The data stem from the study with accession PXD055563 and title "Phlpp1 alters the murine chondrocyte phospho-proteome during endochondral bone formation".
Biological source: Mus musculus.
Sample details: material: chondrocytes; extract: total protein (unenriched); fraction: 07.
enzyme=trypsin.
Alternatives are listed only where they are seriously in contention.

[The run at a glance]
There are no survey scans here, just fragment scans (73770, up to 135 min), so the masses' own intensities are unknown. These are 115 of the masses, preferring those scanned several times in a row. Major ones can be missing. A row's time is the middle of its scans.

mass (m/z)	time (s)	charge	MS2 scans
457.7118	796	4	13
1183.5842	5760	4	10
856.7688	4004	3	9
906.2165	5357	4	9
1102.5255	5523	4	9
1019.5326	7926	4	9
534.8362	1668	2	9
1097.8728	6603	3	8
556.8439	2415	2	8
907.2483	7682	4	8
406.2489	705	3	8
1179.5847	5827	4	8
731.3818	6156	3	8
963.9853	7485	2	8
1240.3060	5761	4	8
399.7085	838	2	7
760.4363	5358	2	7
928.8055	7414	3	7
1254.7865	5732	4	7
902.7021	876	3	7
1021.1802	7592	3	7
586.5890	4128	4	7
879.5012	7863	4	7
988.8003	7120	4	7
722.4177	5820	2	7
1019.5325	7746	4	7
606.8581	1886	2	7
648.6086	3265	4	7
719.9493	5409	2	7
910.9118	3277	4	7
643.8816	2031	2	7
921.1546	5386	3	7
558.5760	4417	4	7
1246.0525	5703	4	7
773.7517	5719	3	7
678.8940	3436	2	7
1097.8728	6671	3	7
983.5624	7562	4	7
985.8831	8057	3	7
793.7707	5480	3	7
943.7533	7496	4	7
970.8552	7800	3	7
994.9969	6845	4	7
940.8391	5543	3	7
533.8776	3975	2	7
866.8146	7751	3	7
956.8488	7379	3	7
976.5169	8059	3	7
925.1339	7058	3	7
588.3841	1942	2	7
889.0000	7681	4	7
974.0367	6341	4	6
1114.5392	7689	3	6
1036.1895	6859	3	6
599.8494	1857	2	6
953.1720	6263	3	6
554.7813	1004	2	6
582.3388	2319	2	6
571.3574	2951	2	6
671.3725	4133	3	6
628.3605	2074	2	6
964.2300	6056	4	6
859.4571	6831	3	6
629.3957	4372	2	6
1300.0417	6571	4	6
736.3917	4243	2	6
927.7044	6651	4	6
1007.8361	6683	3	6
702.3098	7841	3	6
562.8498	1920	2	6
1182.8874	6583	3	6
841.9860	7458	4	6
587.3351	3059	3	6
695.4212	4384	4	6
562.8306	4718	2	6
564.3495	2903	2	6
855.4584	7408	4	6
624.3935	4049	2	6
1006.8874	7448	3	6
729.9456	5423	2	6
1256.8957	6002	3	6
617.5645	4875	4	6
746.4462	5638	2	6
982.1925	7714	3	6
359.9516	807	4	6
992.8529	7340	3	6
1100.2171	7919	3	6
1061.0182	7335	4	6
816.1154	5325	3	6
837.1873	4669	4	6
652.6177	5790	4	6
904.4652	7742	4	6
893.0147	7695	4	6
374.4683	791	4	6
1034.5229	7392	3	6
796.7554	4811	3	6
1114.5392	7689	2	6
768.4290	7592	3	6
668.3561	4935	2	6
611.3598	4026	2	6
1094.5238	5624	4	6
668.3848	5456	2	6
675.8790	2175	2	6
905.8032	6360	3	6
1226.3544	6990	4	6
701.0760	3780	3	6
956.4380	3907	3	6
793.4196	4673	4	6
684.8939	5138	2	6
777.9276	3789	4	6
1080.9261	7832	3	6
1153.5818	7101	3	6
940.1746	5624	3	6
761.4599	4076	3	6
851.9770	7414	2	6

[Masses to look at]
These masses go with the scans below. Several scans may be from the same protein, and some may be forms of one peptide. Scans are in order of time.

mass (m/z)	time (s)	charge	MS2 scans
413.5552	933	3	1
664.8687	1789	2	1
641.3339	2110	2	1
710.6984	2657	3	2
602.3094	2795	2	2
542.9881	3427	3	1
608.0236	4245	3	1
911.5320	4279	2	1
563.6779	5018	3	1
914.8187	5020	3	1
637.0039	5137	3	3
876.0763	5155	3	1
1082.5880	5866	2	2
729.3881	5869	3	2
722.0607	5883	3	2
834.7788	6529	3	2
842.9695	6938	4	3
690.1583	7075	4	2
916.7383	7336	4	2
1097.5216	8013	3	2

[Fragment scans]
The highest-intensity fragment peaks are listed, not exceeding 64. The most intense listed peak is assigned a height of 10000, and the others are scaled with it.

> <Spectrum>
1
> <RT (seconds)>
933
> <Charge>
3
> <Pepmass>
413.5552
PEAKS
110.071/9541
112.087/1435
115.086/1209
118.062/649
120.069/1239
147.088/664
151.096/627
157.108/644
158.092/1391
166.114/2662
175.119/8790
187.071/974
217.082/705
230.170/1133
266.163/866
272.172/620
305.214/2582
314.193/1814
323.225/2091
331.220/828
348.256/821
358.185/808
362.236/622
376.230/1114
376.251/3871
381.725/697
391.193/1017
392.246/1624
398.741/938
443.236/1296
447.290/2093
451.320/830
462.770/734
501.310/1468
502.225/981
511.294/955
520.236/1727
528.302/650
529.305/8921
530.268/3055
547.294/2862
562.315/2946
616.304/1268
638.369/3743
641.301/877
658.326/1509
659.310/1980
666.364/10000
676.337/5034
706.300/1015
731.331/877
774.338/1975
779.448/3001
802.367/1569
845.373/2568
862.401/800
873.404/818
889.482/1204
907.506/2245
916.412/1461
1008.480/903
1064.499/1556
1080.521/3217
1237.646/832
Match: (+304.21)-AADEERSR at M+1 [fair, 80%]
Ions assigned:
| m/z | ion |
|---|---|
| 175.119 | y1 |
| 547.294 | y4 |
| 676.337 | y5 |
| 862.401 | y7 |
| 376.251 | b1 |
| 447.290 | b2 |
| 562.315 | b3 |
| 157.108 | y1-H2O |
| 158.092 | y1-NH3 |
| 530.268 | y4-NH3 |
| 658.326 | y5-H2O |
| 659.310 | y5-NH3 |
| 774.338 | y6-NH3 |
| 845.373 | y7-NH3 |
| 348.256 | a1 |
| 1237.646 | prec |
| 502.225 | int(EERS) |
| 112.087 | imm R-NH3 |
| 305.214 | intact tag |

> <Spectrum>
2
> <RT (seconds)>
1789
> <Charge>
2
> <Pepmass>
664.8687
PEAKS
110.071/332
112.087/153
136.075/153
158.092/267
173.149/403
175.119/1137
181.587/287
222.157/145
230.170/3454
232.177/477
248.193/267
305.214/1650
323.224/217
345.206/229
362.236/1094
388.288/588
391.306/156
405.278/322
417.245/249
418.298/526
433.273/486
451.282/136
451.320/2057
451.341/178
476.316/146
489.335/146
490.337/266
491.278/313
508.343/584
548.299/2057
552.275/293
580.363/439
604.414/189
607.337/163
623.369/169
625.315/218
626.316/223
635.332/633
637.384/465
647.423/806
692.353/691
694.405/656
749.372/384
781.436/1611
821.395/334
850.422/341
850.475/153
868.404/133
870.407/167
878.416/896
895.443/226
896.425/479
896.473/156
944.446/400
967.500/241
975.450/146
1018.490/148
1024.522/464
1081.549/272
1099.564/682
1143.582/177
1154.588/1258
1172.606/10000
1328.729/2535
Match: (+304.21)-GADSGGEK(+304.21) [firm, 99%]
Protein: Protein PBDC1 (Pbdc1, Q9D0B6)
Ions assigned:
| m/z | ion |
|---|---|
| 451.320 | y1 |
| 580.363 | y2 |
| 637.384 | y3 |
| 694.405 | y4 |
| 781.436 | y5 |
| 967.500 | y7 |
| 362.236 | b1 |
| 433.273 | b2 |
| 548.299 | b3 |
| 635.332 | b4 |
| 692.353 | b5 |
| 749.372 | b6 |
| 878.416 | b7 |
| 405.278 | a2 |
| 607.337 | a4 |
| 850.422 | a7 |
| 1328.729 | prec |
| 305.214 | intact tag |

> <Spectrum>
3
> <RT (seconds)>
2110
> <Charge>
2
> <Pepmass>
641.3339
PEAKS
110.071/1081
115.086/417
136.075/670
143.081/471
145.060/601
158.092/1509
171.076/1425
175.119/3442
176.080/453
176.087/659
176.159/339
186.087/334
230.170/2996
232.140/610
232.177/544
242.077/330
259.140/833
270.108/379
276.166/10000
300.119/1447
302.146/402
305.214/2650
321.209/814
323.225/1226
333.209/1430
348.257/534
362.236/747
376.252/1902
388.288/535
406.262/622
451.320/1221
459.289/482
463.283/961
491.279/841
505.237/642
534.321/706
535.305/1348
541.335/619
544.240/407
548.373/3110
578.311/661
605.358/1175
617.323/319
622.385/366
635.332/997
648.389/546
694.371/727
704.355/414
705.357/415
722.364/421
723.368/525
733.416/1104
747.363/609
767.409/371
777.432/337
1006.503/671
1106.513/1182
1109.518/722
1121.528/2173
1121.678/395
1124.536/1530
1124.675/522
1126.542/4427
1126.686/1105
Match: (+304.21)-TEIENDTR [firm, 99%]
Protein: Ubiquitin carboxyl-terminal hydrolase 25 (Usp25, P57080)
Ions assigned:
| m/z | ion |
|---|---|
| 175.119 | y1 |
| 276.166 | y2 |
| 505.237 | y4 |
| 747.363 | y6 |
| 406.262 | b1 |
| 535.305 | b2 |
| 648.389 | b3 |
| 777.432 | b4 |
| 1006.503 | b6 |
| 158.092 | y1-NH3 |
| 259.140 | y2-NH3 |
| 305.214 | intact tag |

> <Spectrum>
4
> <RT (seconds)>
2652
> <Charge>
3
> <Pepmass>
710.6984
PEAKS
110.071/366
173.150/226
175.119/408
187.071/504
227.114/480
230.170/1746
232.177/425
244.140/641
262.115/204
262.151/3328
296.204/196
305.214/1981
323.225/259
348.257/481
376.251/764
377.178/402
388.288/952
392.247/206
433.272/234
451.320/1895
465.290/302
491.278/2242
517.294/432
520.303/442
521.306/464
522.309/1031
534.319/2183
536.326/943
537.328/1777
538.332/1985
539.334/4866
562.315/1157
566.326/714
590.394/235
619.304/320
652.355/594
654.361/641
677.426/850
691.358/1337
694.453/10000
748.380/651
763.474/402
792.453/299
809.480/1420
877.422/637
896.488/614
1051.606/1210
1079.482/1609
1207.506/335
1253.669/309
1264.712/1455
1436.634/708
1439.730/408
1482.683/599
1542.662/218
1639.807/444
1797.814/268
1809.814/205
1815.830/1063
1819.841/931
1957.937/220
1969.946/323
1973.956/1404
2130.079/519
Match: (+304.21)-ADAEGESDLEN(+0.98)SRK(+304.21) [firm, 99%]
Protein: Talin-1 (Tln1, P26039)
Ions assigned:
| m/z | ion |
|---|---|
| 451.320 | y1 |
| 694.453 | y3 |
| 809.480 | y4 |
| 1051.606 | y6 |
| 1253.669 | y8 |
| 1439.730 | y10 |
| 1639.807 | y12 |
| 376.251 | b1 |
| 491.278 | b2 |
| 562.315 | b3 |
| 691.358 | b4 |
| 748.380 | b5 |
| 877.422 | b6 |
| 1079.482 | b8 |
| 1436.634 | b11 |
| 590.394 | y2-NH3 |
| 677.426 | y3-NH3 |
| 792.453 | y4-NH3 |
| 348.257 | a1 |
| 534.319 | a3 |
| 2130.079 | prec |
| 187.071 | int(DA) |
| 244.140 | int(SR) |
| 305.214 | intact tag |

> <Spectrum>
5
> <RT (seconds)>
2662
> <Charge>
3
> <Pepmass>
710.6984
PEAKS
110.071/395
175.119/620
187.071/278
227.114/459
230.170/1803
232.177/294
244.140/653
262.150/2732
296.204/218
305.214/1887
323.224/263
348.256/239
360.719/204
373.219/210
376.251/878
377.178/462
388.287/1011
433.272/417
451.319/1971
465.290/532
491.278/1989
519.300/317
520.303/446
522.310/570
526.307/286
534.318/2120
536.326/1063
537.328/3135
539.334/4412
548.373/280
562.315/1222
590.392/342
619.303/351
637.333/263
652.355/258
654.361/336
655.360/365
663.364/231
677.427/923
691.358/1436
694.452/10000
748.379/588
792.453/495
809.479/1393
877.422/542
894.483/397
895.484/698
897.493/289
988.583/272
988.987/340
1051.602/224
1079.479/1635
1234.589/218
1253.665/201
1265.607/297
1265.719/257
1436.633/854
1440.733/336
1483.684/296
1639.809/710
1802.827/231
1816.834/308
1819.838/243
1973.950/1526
The same precursor as scan 4 and at about the same time. Shared peaks include scan 4's b8, b11, y1, y3, y4, y6, y8 and y12.
Match: (+304.21)-ADAEGESDLEN(+0.98)SRK(+304.21) [firm, 99%]
Protein: Talin-1 (Tln1, P26039)
Ions assigned:
| m/z | ion |
|---|---|
| 451.319 | y1 |
| 694.452 | y3 |
| 809.479 | y4 |
| 1051.602 | y6 |
| 526.307 | y6^2 |
| 1253.665 | y8 |
| 1639.809 | y12 |
| 376.251 | b1 |
| 491.278 | b2 |
| 562.315 | b3 |
| 691.358 | b4 |
| 748.379 | b5 |
| 877.422 | b6 |
| 1079.479 | b8 |
| 1436.633 | b11 |
| 590.392 | y2-NH3 |
| 677.427 | y3-NH3 |
| 792.453 | y4-NH3 |
| 348.256 | a1 |
| 534.318 | a3 |
| 663.364 | a4 |
| 187.071 | int(DA) |
| 244.140 | int(SR) |
| 305.214 | intact tag |

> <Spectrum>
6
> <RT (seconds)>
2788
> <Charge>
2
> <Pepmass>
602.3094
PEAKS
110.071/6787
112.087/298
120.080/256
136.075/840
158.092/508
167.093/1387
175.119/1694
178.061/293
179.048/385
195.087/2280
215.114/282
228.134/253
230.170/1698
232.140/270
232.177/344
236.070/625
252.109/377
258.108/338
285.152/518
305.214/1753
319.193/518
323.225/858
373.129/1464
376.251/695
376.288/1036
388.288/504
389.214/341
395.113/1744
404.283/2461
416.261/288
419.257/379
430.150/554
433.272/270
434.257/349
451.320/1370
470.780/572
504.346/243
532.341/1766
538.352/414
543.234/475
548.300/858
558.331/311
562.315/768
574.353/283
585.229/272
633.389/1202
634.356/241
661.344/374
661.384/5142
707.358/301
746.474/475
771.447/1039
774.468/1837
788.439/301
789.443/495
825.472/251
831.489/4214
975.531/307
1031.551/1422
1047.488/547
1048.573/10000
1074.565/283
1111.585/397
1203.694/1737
Match: (+304.21)-VQELGHGC(+57.02) [firm, 99%]
Protein: Talin-1 (Tln1, P26039)
Ions assigned:
| m/z | ion |
|---|---|
| 179.048 | y1 |
| 236.070 | y2 |
| 373.129 | y3 |
| 430.150 | y4 |
| 543.234 | y5 |
| 404.283 | b1 |
| 532.341 | b2 |
| 661.384 | b3 |
| 774.468 | b4 |
| 831.489 | b5 |
| 376.288 | a1 |
| 504.346 | a2 |
| 633.389 | a3 |
| 746.474 | a4 |
| 252.109 | int(GHG) |
| 110.071 | imm H |
| 305.214 | intact tag |

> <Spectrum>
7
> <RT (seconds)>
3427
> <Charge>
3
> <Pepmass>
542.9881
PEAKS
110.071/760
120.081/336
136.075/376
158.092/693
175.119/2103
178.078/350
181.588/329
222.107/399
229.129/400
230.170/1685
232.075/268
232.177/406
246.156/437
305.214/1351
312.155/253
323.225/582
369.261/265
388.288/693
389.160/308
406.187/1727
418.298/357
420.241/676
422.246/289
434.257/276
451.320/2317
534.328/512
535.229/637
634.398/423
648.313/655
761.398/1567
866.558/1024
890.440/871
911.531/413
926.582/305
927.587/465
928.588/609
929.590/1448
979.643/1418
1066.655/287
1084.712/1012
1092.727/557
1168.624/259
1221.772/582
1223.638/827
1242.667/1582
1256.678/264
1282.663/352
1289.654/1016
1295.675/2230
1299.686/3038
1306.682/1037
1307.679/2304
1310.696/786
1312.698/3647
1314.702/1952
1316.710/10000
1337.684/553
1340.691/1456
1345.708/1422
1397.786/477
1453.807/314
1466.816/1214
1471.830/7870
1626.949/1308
Match: (+304.21)-K(+304.21)ELIEC(+57.02)AR [firm, 99%]
Protein: Talin-1 (Tln1, P26039)
Ions assigned:
| m/z | ion |
|---|---|
| 175.119 | y1 |
| 246.156 | y2 |
| 406.187 | y3 |
| 535.229 | y4 |
| 648.313 | y5 |
| 761.398 | y6 |
| 890.440 | y7 |
| 369.261 | b1^2 |
| 866.558 | b2 |
| 979.643 | b3 |
| 1092.727 | b4 |
| 1221.772 | b5 |
| 158.092 | y1-NH3 |
| 229.129 | y2-NH3 |
| 389.160 | y3-NH3 |
| 1626.949 | prec |
| 305.214 | intact tag |

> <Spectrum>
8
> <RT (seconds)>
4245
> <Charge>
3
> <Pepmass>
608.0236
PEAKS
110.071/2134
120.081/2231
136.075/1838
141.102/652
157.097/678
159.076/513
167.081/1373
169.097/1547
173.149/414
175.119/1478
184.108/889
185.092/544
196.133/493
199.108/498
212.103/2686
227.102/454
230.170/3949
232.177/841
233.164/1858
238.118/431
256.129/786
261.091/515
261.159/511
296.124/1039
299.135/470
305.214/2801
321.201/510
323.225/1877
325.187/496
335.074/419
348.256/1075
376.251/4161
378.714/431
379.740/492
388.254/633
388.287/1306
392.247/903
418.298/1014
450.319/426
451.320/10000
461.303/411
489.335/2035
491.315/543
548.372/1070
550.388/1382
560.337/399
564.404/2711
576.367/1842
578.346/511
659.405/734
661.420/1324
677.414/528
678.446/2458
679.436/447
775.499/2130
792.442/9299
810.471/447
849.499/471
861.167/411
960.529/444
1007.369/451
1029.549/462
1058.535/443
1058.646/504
Match: (+304.21)-ALSTDPASPNLK(+304.21) [firm, 99%]
Protein: Talin-1 (Tln1, P26039)
Ions assigned:
| m/z | ion |
|---|---|
| 451.320 | y1 |
| 564.404 | y2 |
| 678.446 | y3 |
| 775.499 | y4 |
| 388.254 | y4^2 |
| 376.251 | b1 |
| 489.335 | b2 |
| 576.367 | b3 |
| 677.414 | b4 |
| 792.442 | b5 |
| 960.529 | b7 |
| 661.420 | y3-NH3 |
| 379.740 | y4-NH3^2 |
| 659.405 | b4-H2O |
| 1029.549 | b8-H2O |
| 348.256 | a1 |
| 548.372 | a3 |
| 141.102 | int(PA-CO) |
| 157.097 | int(SP-CO) |
| 159.076 | int(AS) |
| 167.081 | int(SP-H2O) |
| 169.097 | int(PA) |
| 184.108 | int(PN-CO) |
| 185.092 | int(SP) |
| 212.103 | int(PN) |
| 238.118 | int(PAS-H2O) |
| 256.129 | int(PAS) |
| 299.135 | int(SPN) |
| 325.187 | int(PNL) |
| 305.214 | intact tag |

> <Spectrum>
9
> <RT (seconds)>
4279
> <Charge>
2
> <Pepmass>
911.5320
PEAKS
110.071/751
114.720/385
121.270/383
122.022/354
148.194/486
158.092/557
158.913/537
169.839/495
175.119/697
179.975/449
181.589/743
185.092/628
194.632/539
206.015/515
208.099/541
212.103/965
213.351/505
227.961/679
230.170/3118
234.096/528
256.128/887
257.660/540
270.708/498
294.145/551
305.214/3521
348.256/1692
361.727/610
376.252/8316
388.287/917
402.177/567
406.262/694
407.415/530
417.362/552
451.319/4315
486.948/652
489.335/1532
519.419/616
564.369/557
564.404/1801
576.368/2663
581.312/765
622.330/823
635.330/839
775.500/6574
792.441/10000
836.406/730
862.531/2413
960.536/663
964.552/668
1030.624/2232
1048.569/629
The same neutral mass as scan 8, at another charge. Shared peaks include that scan's b1, b2, b3, b5, b7, y1, y2 and y4.
Match: (+304.21)-ALSTDPASPNLK(+304.21) [firm, 99%]
Protein: Talin-1 (Tln1, P26039)
Ions assigned:
| m/z | ion |
|---|---|
| 451.319 | y1 |
| 564.404 | y2 |
| 775.500 | y4 |
| 862.531 | y5 |
| 1030.624 | y7 |
| 376.252 | b1 |
| 489.335 | b2 |
| 576.368 | b3 |
| 792.441 | b5 |
| 960.536 | b7 |
| 348.256 | a1 |
| 185.092 | int(SP) |
| 212.103 | int(PN) |
| 256.128 | int(PAS) |
| 305.214 | intact tag |

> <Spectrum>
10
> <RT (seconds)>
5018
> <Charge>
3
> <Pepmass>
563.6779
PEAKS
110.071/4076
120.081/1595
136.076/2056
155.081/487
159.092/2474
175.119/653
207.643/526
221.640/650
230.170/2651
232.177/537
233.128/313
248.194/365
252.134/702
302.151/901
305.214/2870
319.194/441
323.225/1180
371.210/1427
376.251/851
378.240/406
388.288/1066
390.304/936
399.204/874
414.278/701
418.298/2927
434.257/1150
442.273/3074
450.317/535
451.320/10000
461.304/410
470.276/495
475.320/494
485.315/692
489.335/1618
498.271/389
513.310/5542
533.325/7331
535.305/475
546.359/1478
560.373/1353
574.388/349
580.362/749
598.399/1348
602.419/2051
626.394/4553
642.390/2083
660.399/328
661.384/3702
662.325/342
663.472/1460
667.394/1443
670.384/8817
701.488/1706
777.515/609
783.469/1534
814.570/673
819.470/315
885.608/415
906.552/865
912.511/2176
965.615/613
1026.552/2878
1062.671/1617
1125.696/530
Match: (+304.21)-LDHLENVIK(+304.21) [firm, 99%]
Protein: Polypeptide N-acetylgalactosaminyltransferase 18 (Galnt18, Q8K1B9)
Ions assigned:
| m/z | ion |
|---|---|
| 451.320 | y1 |
| 663.472 | y3 |
| 777.515 | y4 |
| 906.552 | y5 |
| 418.298 | b1 |
| 533.325 | b2 |
| 670.384 | b3 |
| 783.469 | b4 |
| 912.511 | b5 |
| 1026.552 | b6 |
| 390.304 | a1 |
| 642.390 | a3 |
| 110.071 | imm H |
| 305.214 | intact tag |
Probably co-isolated: (+304.21)-ALIVLAHSEK(+304.21) [z=3] - b2 489.335, y2 580.362, b3 602.419, y3 667.394, b4 701.488, b5 814.570, b6 885.608

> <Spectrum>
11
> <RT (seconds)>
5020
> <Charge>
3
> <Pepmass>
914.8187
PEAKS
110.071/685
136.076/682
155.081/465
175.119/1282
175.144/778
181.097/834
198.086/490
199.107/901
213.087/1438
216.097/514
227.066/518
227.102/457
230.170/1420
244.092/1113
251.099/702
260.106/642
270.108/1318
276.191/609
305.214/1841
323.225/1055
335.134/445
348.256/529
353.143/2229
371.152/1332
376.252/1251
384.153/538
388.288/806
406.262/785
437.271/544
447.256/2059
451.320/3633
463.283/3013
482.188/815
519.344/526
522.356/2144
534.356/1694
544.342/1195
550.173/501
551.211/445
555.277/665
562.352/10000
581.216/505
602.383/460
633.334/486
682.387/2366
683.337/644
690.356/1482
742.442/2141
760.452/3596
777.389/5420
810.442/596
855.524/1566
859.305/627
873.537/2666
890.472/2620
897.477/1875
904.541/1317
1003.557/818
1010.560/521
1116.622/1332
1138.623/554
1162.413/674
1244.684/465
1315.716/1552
Match: (+304.21)-ASVPTIQDQASAMQLSQC(+57.02)AK(+304.21) [firm, 99%]
Protein: Talin-1 (Tln1, P26039)
Ions assigned:
| m/z | ion |
|---|---|
| 451.320 | y1 |
| 522.356 | y2 |
| 682.387 | y3 |
| 810.442 | y4 |
| 897.477 | y5 |
| 1010.560 | y6 |
| 1138.623 | y7 |
| 376.252 | b1 |
| 463.283 | b2 |
| 562.352 | b3 |
| 760.452 | b5 |
| 873.537 | b6 |
| 1116.622 | b8 |
| 1244.684 | b9 |
| 1315.716 | b10 |
| 544.342 | b3-H2O |
| 742.442 | b5-H2O |
| 855.524 | b6-H2O |
| 348.256 | a1 |
| 534.356 | a3 |
| 181.097 | int(PT-H2O) |
| 198.086 | int(SQ-H2O) |
| 199.107 | int(PT) |
| 216.097 | int(SQ) |
| 244.092 | int(QD) |
| 260.106 | int(MQ) |
| 555.277 | int(PTIQD) |
| 683.337 | int(PTIQDQ) |
| 305.214 | intact tag |

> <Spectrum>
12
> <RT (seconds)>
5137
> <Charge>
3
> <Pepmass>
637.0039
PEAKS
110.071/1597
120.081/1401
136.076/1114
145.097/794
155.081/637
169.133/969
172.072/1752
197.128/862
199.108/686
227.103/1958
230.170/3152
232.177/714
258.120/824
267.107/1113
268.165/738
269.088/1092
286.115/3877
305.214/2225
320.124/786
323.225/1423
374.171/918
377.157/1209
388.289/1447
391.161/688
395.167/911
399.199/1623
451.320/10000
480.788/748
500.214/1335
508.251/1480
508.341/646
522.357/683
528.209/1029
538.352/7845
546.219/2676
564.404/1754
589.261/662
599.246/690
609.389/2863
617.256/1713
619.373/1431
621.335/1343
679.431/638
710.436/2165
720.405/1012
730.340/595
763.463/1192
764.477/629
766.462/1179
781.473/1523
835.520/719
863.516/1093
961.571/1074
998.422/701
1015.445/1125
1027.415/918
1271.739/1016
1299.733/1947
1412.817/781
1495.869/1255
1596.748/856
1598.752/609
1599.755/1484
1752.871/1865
Match: NGNLPEFGDAIATASK(+304.21) [firm, 99%]
Protein: Talin-1 (Tln1, P26039)
Ions assigned:
| m/z | ion |
|---|---|
| 451.320 | y1 |
| 538.352 | y2 |
| 609.389 | y3 |
| 710.436 | y4 |
| 781.473 | y5 |
| 172.072 | b2 |
| 286.115 | b3 |
| 399.199 | b4 |
| 1015.445 | b10 |
| 763.463 | y5-H2O |
| 269.088 | b3-NH3 |
| 998.422 | b10-NH3 |
| 258.120 | a3 |
| 320.124 | int(FGD) |
| 374.171 | int(PEF) |
| 391.161 | int(FGDA) |
| 546.219 | int(PEFGD) |
| 617.256 | int(PEFGDA) |
| 120.081 | imm F |
| 305.214 | intact tag |

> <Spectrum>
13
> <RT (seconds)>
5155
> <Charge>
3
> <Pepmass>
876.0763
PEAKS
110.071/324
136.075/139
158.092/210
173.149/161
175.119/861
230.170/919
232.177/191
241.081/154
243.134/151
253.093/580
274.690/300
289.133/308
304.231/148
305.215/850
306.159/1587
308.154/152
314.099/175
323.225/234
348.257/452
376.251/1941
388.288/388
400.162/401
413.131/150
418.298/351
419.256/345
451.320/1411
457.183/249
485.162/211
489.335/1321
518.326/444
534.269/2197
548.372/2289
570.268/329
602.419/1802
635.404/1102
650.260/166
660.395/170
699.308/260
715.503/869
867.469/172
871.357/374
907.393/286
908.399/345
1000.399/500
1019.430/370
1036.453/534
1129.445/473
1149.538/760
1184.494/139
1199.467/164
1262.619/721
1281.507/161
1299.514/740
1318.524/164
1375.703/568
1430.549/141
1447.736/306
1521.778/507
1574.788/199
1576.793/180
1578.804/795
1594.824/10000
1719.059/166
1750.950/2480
Match: DHFGLEGDEESTMLEDSVSPK(+304.21) [firm, 99%]
Protein: Talin-1 (Tln1, P26039)
Ions assigned:
| m/z | ion |
|---|---|
| 451.320 | y1 |
| 548.372 | y2 |
| 274.690 | y2^2 |
| 635.404 | y3 |
| 253.093 | b2 |
| 400.162 | b3 |
| 457.183 | b4 |
| 570.268 | b5 |
| 699.308 | b6 |
| 871.357 | b8 |
| 1000.399 | b9 |
| 1129.445 | b10 |
| 1299.514 | b12-H2O |
| 650.260 | b12-H2O^2 |
| 1430.549 | b13-H2O |
| 110.071 | imm H |
| 305.215 | intact tag |

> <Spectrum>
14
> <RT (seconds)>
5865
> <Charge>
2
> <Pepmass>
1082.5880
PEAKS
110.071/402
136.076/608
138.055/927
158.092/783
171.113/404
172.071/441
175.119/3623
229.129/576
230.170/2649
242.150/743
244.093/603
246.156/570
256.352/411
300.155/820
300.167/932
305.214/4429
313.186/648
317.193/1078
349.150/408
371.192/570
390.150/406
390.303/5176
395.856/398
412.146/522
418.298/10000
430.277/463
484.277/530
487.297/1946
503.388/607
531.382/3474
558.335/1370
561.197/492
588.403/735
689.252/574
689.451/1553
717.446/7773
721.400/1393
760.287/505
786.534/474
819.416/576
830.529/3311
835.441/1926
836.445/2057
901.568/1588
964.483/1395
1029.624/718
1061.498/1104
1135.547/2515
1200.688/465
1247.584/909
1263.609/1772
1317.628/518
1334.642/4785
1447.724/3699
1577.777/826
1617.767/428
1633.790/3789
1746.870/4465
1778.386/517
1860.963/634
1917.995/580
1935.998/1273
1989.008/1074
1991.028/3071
Match: (+304.21)-LLGEIAQGNENYAGIAAR [firm, 99%]
Protein: Talin-1 (Tln1, P26039)
Ions assigned:
| m/z | ion |
|---|---|
| 175.119 | y1 |
| 246.156 | y2 |
| 317.193 | y3 |
| 430.277 | y4 |
| 487.297 | y5 |
| 558.335 | y6 |
| 721.400 | y7 |
| 835.441 | y8 |
| 964.483 | y9 |
| 1135.547 | y11 |
| 1263.609 | y12 |
| 1334.642 | y13 |
| 1447.724 | y14 |
| 1633.790 | y16 |
| 1746.870 | y17 |
| 418.298 | b1 |
| 531.382 | b2 |
| 588.403 | b3 |
| 717.446 | b4 |
| 830.529 | b5 |
| 901.568 | b6 |
| 1029.624 | b7 |
| 1200.688 | b9 |
| 158.092 | y1-NH3 |
| 229.129 | y2-NH3 |
| 300.167 | y3-NH3 |
| 1061.498 | y10-NH3 |
| 1317.628 | y13-NH3 |
| 390.303 | a1 |
| 503.388 | a2 |
| 689.451 | a4 |
| 171.113 | int(LG) |
| 172.071 | int(GN) |
| 242.150 | int(AGI) |
| 244.093 | int(NE) |
| 300.155 | int(LGE) |
| 313.186 | int(IAQ) |
| 349.150 | int(NYA) |
| 371.192 | int(GEIA) |
| 136.076 | imm Y |
| 305.214 | intact tag |
| 836.445 | y8 M+1 |

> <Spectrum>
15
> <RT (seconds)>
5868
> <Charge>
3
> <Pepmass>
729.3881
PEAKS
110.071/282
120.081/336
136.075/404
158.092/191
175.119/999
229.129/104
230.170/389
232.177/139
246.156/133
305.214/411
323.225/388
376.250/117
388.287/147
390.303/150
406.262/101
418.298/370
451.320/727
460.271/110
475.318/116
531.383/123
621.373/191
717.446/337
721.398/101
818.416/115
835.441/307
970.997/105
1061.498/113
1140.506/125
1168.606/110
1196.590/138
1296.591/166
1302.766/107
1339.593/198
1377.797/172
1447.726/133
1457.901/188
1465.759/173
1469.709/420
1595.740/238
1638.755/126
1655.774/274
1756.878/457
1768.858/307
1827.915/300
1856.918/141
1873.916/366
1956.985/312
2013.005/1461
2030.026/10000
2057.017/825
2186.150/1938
Match: (+304.21)-LLGEIAQGNENYAGIAAR + a sodium ion in place of a proton (+21.982 Da) (site open) [tentative, 40%]
Protein: Talin-1 (Tln1, P26039), if the peptide is right
Ions assigned:
| m/z | ion |
|---|---|
| 175.119 | y1 |
| 246.156 | y2 |
| 721.398 | y7 |
| 835.441 | y8 |
| 1469.709 | y14 |
| 1655.774 | y16 |
| 1768.858 | y17 |
| 418.298 | b1 |
| 531.383 | b2 |
| 717.446 | b4 |
| 1465.759 | b11 |
| 1756.878 | b14 |
| 158.092 | y1-NH3 |
| 229.129 | y2-NH3 |
| 818.416 | y8-NH3 |
| 1140.506 | y11-NH3 |
| 1339.593 | y13-NH3 |
| 1638.755 | y16-NH3 |
| 390.303 | a1 |
| 2186.150 | prec |
| 136.075 | imm Y |
| 305.214 | intact tag |

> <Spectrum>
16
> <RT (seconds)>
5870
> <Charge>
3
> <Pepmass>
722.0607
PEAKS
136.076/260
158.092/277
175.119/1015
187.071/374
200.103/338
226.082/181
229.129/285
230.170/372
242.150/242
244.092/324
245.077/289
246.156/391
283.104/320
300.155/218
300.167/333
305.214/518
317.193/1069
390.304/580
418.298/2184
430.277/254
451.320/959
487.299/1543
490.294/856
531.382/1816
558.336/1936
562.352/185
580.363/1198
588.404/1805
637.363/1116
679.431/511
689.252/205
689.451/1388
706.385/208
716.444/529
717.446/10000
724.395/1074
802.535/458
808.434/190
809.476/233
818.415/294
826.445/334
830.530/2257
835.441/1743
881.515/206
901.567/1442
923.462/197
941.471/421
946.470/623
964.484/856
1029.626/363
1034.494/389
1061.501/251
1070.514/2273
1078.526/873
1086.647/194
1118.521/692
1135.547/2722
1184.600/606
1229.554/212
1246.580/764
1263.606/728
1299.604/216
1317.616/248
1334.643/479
Same neutral mass as scan 14, in a different charge state and at about the same time. Recurring here: scan 14's y4, y5, y6, y8, y9, y11, y12 and y13.
Match: (+304.21)-LLGEIAQGNENYAGIAAR [firm, 99%]
Protein: Talin-1 (Tln1, P26039)
Ions assigned:
| m/z | ion |
|---|---|
| 175.119 | y1 |
| 246.156 | y2 |
| 317.193 | y3 |
| 430.277 | y4 |
| 487.299 | y5 |
| 558.336 | y6 |
| 835.441 | y8 |
| 964.484 | y9 |
| 1078.526 | y10 |
| 1135.547 | y11 |
| 1263.606 | y12 |
| 1334.643 | y13 |
| 418.298 | b1 |
| 531.382 | b2 |
| 588.404 | b3 |
| 717.446 | b4 |
| 830.530 | b5 |
| 901.567 | b6 |
| 1029.626 | b7 |
| 1086.647 | b8 |
| 158.092 | y1-NH3 |
| 229.129 | y2-NH3 |
| 300.167 | y3-NH3 |
| 818.415 | y8-NH3 |
| 946.470 | y9-H2O |
| 1061.501 | y10-NH3 |
| 1118.521 | y11-NH3 |
| 1246.580 | y12-NH3 |
| 1317.616 | y13-NH3 |
| 390.304 | a1 |
| 689.451 | a4 |
| 802.535 | a5 |
| 187.071 | int(GE) |
| 200.103 | int(AQ) |
| 226.082 | int(NE-H2O) |
| 242.150 | int(AGI) |
| 244.092 | int(NE) |
| 300.155 | int(LGE) |
| 136.076 | imm Y |
| 305.214 | intact tag |

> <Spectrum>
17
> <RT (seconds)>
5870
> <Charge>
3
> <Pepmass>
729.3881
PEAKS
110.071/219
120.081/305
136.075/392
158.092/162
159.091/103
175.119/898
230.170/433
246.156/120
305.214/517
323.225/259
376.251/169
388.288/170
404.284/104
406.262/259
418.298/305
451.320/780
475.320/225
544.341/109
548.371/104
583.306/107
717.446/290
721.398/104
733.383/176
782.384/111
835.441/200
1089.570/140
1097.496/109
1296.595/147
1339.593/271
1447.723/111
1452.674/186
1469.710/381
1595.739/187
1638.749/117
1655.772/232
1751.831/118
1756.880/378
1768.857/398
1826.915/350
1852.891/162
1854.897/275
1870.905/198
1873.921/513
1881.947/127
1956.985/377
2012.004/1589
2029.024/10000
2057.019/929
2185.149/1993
Match: (+304.21)-LLGEIAQGNENYAGIAAR and a sodium ion in place of a proton (+21.982 Da), position not fixed by the fragments [tentative, 40%]
Protein: Talin-1 (Tln1, P26039), if the peptide is right
Ions assigned:
| m/z | ion |
|---|---|
| 175.119 | y1 |
| 246.156 | y2 |
| 721.398 | y7 |
| 835.441 | y8 |
| 1469.710 | y14 |
| 1655.772 | y16 |
| 1768.857 | y17 |
| 418.298 | b1 |
| 717.446 | b4 |
| 1756.880 | b14 |
| 158.092 | y1-NH3 |
| 1339.593 | y13-NH3 |
| 1452.674 | y14-NH3 |
| 1638.749 | y16-NH3 |
| 1751.831 | y17-NH3 |
| 136.075 | imm Y |
| 305.214 | intact tag |

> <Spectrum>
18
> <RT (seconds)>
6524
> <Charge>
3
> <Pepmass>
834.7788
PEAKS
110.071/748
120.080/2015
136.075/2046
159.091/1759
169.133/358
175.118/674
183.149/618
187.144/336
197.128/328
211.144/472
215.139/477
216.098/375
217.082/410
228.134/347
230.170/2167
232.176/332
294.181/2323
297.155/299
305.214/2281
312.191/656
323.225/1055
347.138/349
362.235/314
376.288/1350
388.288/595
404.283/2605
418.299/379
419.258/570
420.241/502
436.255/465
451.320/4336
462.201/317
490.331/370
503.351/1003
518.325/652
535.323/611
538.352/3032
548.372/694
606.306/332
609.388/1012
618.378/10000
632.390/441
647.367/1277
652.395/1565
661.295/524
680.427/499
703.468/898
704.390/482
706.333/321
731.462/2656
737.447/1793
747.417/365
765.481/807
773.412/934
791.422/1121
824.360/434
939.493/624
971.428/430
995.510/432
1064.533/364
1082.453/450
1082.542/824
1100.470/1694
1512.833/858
Match: VSQM(+15.99)AQYFEPLTLAAVGAASK(+304.21) [firm, 99%]
Protein: Talin-1 (Tln1, P26039)
Ions assigned:
| m/z | ion |
|---|---|
| 451.320 | y1 |
| 538.352 | y2 |
| 609.388 | y3 |
| 680.427 | y4 |
| 737.447 | y5 |
| 462.201 | b4 |
| 661.295 | b6 |
| 824.360 | b7 |
| 971.428 | b8 |
| 1100.470 | b9 |
| 297.155 | b3-H2O |
| 1082.453 | b9-H2O |
| 228.134 | int(AVG) |
| 294.181 | int(PLT-H2O) |
| 312.191 | int(PLT) |
| 347.138 | int(QM(+15.99)A) |
| 120.080 | imm F |
| 136.075 | imm Y |
| 305.214 | intact tag |

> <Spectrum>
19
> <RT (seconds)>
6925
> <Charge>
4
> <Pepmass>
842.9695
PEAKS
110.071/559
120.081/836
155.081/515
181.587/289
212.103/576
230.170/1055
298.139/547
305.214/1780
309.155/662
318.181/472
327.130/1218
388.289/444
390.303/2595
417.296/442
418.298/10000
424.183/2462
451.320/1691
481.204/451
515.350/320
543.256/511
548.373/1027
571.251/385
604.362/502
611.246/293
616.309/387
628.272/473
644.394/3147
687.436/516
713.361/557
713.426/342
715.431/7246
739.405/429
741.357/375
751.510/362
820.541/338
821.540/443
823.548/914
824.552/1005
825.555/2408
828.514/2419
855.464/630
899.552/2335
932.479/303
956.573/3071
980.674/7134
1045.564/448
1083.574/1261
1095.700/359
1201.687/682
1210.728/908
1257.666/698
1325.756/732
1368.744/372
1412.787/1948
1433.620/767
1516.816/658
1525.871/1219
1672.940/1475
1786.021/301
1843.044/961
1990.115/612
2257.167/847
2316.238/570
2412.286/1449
Match: (+304.21)-IPEALAGPPNDFGLFLSDDDPK(+304.21)K(+304.21) [firm, 99%]
Protein: Talin-1 (Tln1, P26039)
Ions assigned:
| m/z | ion |
|---|---|
| 451.320 | y1 |
| 980.674 | y3 |
| 1095.700 | y4 |
| 1210.728 | y5 |
| 1325.756 | y6 |
| 1412.787 | y7 |
| 1525.871 | y8 |
| 1672.940 | y9 |
| 1786.021 | y10 |
| 1843.044 | y11 |
| 1990.115 | y12 |
| 2316.238 | y15 |
| 418.298 | b1 |
| 515.350 | b2 |
| 644.394 | b3 |
| 715.431 | b4 |
| 828.514 | b5 |
| 899.552 | b6 |
| 956.573 | b7 |
| 390.303 | a1 |
| 687.436 | a4 |
| 155.081 | int(GP) |
| 212.103 | int(PN) |
| 298.139 | int(PEA) |
| 309.155 | int(PPN) |
| 318.181 | int(FGL) |
| 327.130 | int(PND) |
| 424.183 | int(PPND) |
| 571.251 | int(PPNDF) |
| 628.272 | int(PPNDFG) |
| 120.081 | imm F |
| 305.214 | intact tag |

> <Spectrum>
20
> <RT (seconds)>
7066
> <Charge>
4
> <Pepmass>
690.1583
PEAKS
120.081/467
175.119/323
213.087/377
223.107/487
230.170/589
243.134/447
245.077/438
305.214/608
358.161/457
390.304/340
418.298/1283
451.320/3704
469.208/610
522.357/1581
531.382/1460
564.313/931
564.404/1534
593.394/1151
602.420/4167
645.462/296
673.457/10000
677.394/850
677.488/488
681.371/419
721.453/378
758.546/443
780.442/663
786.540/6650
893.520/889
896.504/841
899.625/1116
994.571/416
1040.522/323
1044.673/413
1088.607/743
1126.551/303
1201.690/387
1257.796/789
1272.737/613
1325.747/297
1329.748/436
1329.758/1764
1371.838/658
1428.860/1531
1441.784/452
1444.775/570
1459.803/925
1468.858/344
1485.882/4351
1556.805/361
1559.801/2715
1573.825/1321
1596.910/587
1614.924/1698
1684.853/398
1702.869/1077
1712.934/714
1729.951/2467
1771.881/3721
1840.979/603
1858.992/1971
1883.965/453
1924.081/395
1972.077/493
Match: (+304.21)-LLAALLEDEGGNGRPLLQAAK(+304.21) [firm, 99%]
Protein: Talin-1 (Tln1, P26039)
Ions assigned:
| m/z | ion |
|---|---|
| 451.320 | y1 |
| 522.357 | y2 |
| 593.394 | y3 |
| 721.453 | y4 |
| 1044.673 | y7 |
| 1257.796 | y9 |
| 1371.838 | y10 |
| 1428.860 | y11 |
| 1485.882 | y12 |
| 1614.924 | y13 |
| 1729.951 | y14 |
| 1858.992 | y15 |
| 1972.077 | y16 |
| 418.298 | b1 |
| 531.382 | b2 |
| 602.420 | b3 |
| 673.457 | b4 |
| 786.540 | b5 |
| 899.625 | b6 |
| 1272.737 | b9 |
| 1329.758 | b10 |
| 1924.081 | b16 |
| 1468.858 | y12-NH3 |
| 1596.910 | y13-H2O |
| 1712.934 | y14-NH3 |
| 1840.979 | y15-H2O |
| 390.304 | a1 |
| 645.462 | a4 |
| 758.546 | a5 |
| 243.134 | int(LE) |
| 245.077 | int(ED) |
| 358.161 | int(LED) |
| 305.214 | intact tag |
Probably co-isolated: (+304.21)-DFLTLHGLQDDPDLQALLK(+304.21) [z=4] - y2 564.404, y3 677.488, b7 1088.607, b8 1201.690, b9 1329.748, b10 1444.775, b11 1559.801, b13 1771.881

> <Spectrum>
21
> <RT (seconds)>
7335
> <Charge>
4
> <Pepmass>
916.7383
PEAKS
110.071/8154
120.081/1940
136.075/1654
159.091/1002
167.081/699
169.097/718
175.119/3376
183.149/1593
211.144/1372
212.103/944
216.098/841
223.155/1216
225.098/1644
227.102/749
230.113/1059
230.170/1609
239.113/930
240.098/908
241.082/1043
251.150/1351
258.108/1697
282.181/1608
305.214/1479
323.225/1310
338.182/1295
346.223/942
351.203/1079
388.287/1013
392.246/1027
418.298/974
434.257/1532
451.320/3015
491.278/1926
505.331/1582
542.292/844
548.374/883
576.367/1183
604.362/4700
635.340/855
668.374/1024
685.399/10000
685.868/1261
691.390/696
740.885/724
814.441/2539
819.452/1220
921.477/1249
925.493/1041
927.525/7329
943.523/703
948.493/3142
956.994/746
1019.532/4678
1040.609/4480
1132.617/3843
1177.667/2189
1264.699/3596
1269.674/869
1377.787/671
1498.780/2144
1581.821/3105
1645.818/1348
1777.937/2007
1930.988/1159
Match: (+304.21)-EGISQEALHTQM(+15.99)LTAVQEISHLIEPLASAAR [firm, 99%]
Protein: Talin-1 (Tln1, P26039)
Ions assigned:
| m/z | ion |
|---|---|
| 175.119 | y1 |
| 685.399 | y7 |
| 814.441 | y8 |
| 927.525 | y9 |
| 1040.609 | y10 |
| 1177.667 | y11 |
| 1264.699 | y12 |
| 1377.787 | y13 |
| 434.257 | b1 |
| 491.278 | b2 |
| 604.362 | b3 |
| 691.390 | b4 |
| 819.452 | b5 |
| 948.493 | b6 |
| 1019.532 | b7 |
| 1132.617 | b8 |
| 1269.674 | b9 |
| 635.340 | b9^2 |
| 685.868 | b10^2 |
| 1498.780 | b11 |
| 1645.818 | b12 |
| 1930.988 | b15 |
| 668.374 | y7-NH3 |
| 740.885 | b11-H2O^2 |
| 1581.821 | b12-CH4SO |
| 921.477 | b14-H2O^2 |
| 956.994 | b15-H2O^2 |
| 576.367 | a3 |
| 183.149 | int(PL-CO) |
| 211.144 | int(PL) |
| 212.103 | int(TQ-H2O) |
| 216.098 | int(SQ) |
| 223.155 | int(LH-CO) |
| 225.098 | int(SH) |
| 227.102 | int(EP) |
| 230.113 | int(TQ) |
| 239.113 | int(HT) |
| 240.098 | int(QE-H2O) |
| 251.150 | int(LH) |
| 258.108 | int(QE) |
| 282.181 | int(PLA) |
| 338.182 | int(ISH) |
| 110.071 | imm H |
| 305.214 | intact tag |

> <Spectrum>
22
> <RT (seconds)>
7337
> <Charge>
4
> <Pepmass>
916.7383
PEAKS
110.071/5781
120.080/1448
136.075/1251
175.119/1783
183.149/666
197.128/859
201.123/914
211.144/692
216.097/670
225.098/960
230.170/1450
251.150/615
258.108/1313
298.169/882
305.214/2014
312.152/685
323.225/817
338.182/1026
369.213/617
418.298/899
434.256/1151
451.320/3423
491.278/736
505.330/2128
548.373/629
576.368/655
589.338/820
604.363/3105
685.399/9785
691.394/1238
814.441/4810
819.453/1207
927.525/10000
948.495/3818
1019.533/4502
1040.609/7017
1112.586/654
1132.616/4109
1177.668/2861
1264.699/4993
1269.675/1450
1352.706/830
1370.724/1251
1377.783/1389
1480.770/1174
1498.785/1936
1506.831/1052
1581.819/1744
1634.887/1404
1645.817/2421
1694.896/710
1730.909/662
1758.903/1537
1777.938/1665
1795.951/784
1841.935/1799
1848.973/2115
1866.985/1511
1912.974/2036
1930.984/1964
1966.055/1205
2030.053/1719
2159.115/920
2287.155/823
Same precursor as scan 21 and at about the same time. Shared peaks include scan 21's y1, y7, y8, y9, y10, y11, y12 and y13.
Match: (+304.21)-EGISQEALHTQM(+15.99)LTAVQEISHLIEPLASAAR [firm, 99%]
Protein: Talin-1 (Tln1, P26039)
Ions assigned:
| m/z | ion |
|---|---|
| 175.119 | y1 |
| 685.399 | y7 |
| 814.441 | y8 |
| 927.525 | y9 |
| 1040.609 | y10 |
| 1177.668 | y11 |
| 589.338 | y11^2 |
| 1264.699 | y12 |
| 1377.783 | y13 |
| 1506.831 | y14 |
| 1634.887 | y15 |
| 434.256 | b1 |
| 491.278 | b2 |
| 604.363 | b3 |
| 691.394 | b4 |
| 819.453 | b5 |
| 948.495 | b6 |
| 1019.533 | b7 |
| 1132.616 | b8 |
| 1269.675 | b9 |
| 1370.724 | b10 |
| 1498.785 | b11 |
| 1645.817 | b12 |
| 1758.903 | b13 |
| 1930.984 | b15 |
| 2030.053 | b16 |
| 2287.155 | b18 |
| 1352.706 | b10-H2O |
| 1480.770 | b11-H2O |
| 1581.819 | b12-CH4SO |
| 1694.896 | b13-CH4SO |
| 1795.951 | b14-CH4SO |
| 1841.935 | b14-H2O |
| 1866.985 | b15-CH4SO |
| 1912.974 | b15-H2O |
| 1966.055 | b16-CH4SO |
| 576.368 | a3 |
| 1730.909 | a13 |
| 183.149 | int(PL-CO) |
| 201.123 | int(IS) |
| 211.144 | int(PL) |
| 216.097 | int(SQ) |
| 225.098 | int(SH) |
| 251.150 | int(LH) |
| 258.108 | int(QE) |
| 338.182 | int(ISH) |
| 369.213 | int(PLAS) |
| 110.071 | imm H |
| 305.214 | intact tag |

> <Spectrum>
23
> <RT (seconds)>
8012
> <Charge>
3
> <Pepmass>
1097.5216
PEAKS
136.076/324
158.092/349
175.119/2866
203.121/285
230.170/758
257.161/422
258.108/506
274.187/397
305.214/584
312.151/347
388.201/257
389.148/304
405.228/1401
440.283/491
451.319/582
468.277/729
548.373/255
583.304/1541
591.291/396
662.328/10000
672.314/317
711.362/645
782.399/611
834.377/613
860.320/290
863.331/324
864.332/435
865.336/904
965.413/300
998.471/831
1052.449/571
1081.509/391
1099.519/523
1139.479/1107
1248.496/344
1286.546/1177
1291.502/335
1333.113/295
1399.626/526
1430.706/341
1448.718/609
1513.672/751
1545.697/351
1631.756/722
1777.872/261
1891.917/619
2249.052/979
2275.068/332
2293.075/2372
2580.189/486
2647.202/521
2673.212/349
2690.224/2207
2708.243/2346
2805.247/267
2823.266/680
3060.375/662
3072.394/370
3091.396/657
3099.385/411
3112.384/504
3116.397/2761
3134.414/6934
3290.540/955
Match: (+304.21)-YDQATDTILTVTENIFSSMGDAGEMVR + a sodium ion in place of a proton (+21.982 Da) (site open) [good, 90%]
Protein: Talin-1 (Tln1, P26039)
Ions assigned:
| m/z | ion |
|---|---|
| 175.119 | y1 |
| 274.187 | y2 |
| 405.228 | y3 |
| 591.291 | y5 |
| 662.328 | y6 |
| 834.377 | y8 |
| 965.413 | y9 |
| 1052.449 | y10 |
| 1139.479 | y11 |
| 1286.546 | y12 |
| 1399.626 | y13 |
| 1513.672 | y14 |
| 2293.075 | y21 |
| 2580.189 | y24 |
| 2708.243 | y25 |
| 2823.266 | y26 |
| 468.277 | b1 |
| 583.304 | b2 |
| 711.362 | b3 |
| 782.399 | b4 |
| 998.471 | b6 |
| 1099.519 | b7 |
| 1777.872 | b13 |
| 1891.917 | b14 |
| 158.092 | y1-NH3 |
| 257.161 | y2-NH3 |
| 388.201 | y3-NH3 |
| 2275.068 | y21-H2O |
| 2690.224 | y25-H2O |
| 2805.247 | y26-H2O |
| 1081.509 | b7-H2O |
| 3099.385 | b26-NH3 |
| 440.283 | a1 |
| 3290.540 | prec |
| 258.108 | int(AGE) |
| 389.148 | int(AGEM) |
| 136.076 | imm Y |
| 305.214 | intact tag |

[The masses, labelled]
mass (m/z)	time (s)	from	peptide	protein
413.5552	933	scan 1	(+304.21)-AADEERSR at M+1 (uncertain)	-
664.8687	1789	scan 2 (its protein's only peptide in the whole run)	(+304.21)-GADSGGEK(+304.21)	Pbdc1 (rests on one peptide)
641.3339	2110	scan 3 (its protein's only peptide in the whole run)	(+304.21)-TEIENDTR	Usp25 (rests on one peptide)
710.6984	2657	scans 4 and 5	(+304.21)-ADAEGESDLEN(+0.98)SRK(+304.21)	Tln1
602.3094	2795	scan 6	(+304.21)-VQELGHGC(+57.02)	Tln1
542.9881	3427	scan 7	(+304.21)-K(+304.21)ELIEC(+57.02)AR	Tln1
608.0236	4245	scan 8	(+304.21)-ALSTDPASPNLK(+304.21)	Tln1
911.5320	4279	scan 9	(+304.21)-ALSTDPASPNLK(+304.21)	Tln1
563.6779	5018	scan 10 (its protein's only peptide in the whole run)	(+304.21)-LDHLENVIK(+304.21)	Galnt18 (rests on one peptide)
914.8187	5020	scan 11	(+304.21)-ASVPTIQDQASAMQLSQC(+57.02)AK(+304.21)	Tln1
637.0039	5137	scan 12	NGNLPEFGDAIATASK(+304.21)	Tln1
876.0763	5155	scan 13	DHFGLEGDEESTMLEDSVSPK(+304.21)	Tln1
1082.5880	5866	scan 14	(+304.21)-LLGEIAQGNENYAGIAAR	Tln1
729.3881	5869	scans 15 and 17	(+304.21)-LLGEIAQGNENYAGIAAR plus a sodium ion in place of a proton (+21.982 Da), site not determined (only a guess)	Tln1, if the peptide is right
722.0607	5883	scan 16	(+304.21)-LLGEIAQGNENYAGIAAR	Tln1
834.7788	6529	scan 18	VSQM(+15.99)AQYFEPLTLAAVGAASK(+304.21)	Tln1
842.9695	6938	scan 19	(+304.21)-IPEALAGPPNDFGLFLSDDDPK(+304.21)K(+304.21)	Tln1
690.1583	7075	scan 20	(+304.21)-LLAALLEDEGGNGRPLLQAAK(+304.21)	Tln1
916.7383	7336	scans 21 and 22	(+304.21)-EGISQEALHTQM(+15.99)LTAVQEISHLIEPLASAAR	Tln1
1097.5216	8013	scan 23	(+304.21)-YDQATDTILTVTENIFSSMGDAGEMVR + a sodium ion in place of a proton (+21.982 Da) (site open)	Tln1

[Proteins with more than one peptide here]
- Scans 4, 5, 6, 7, 8, 9, 11, 12, 13, 14, 16, 18, 19, 20, 21, 22 and 23: 13 peptides of Talin-1 (Tln1, P26039). These scans cover residues 36-58, 407-427, 593-613, 798-824, 842-855, 1006-1025, 1105-1122, 1321-1332, 1416-1431, 1691-1721, 1731-1751, 1920-1927 and 1948-1955 of its 2541 residues. Scans 15 and 17 may belong here too.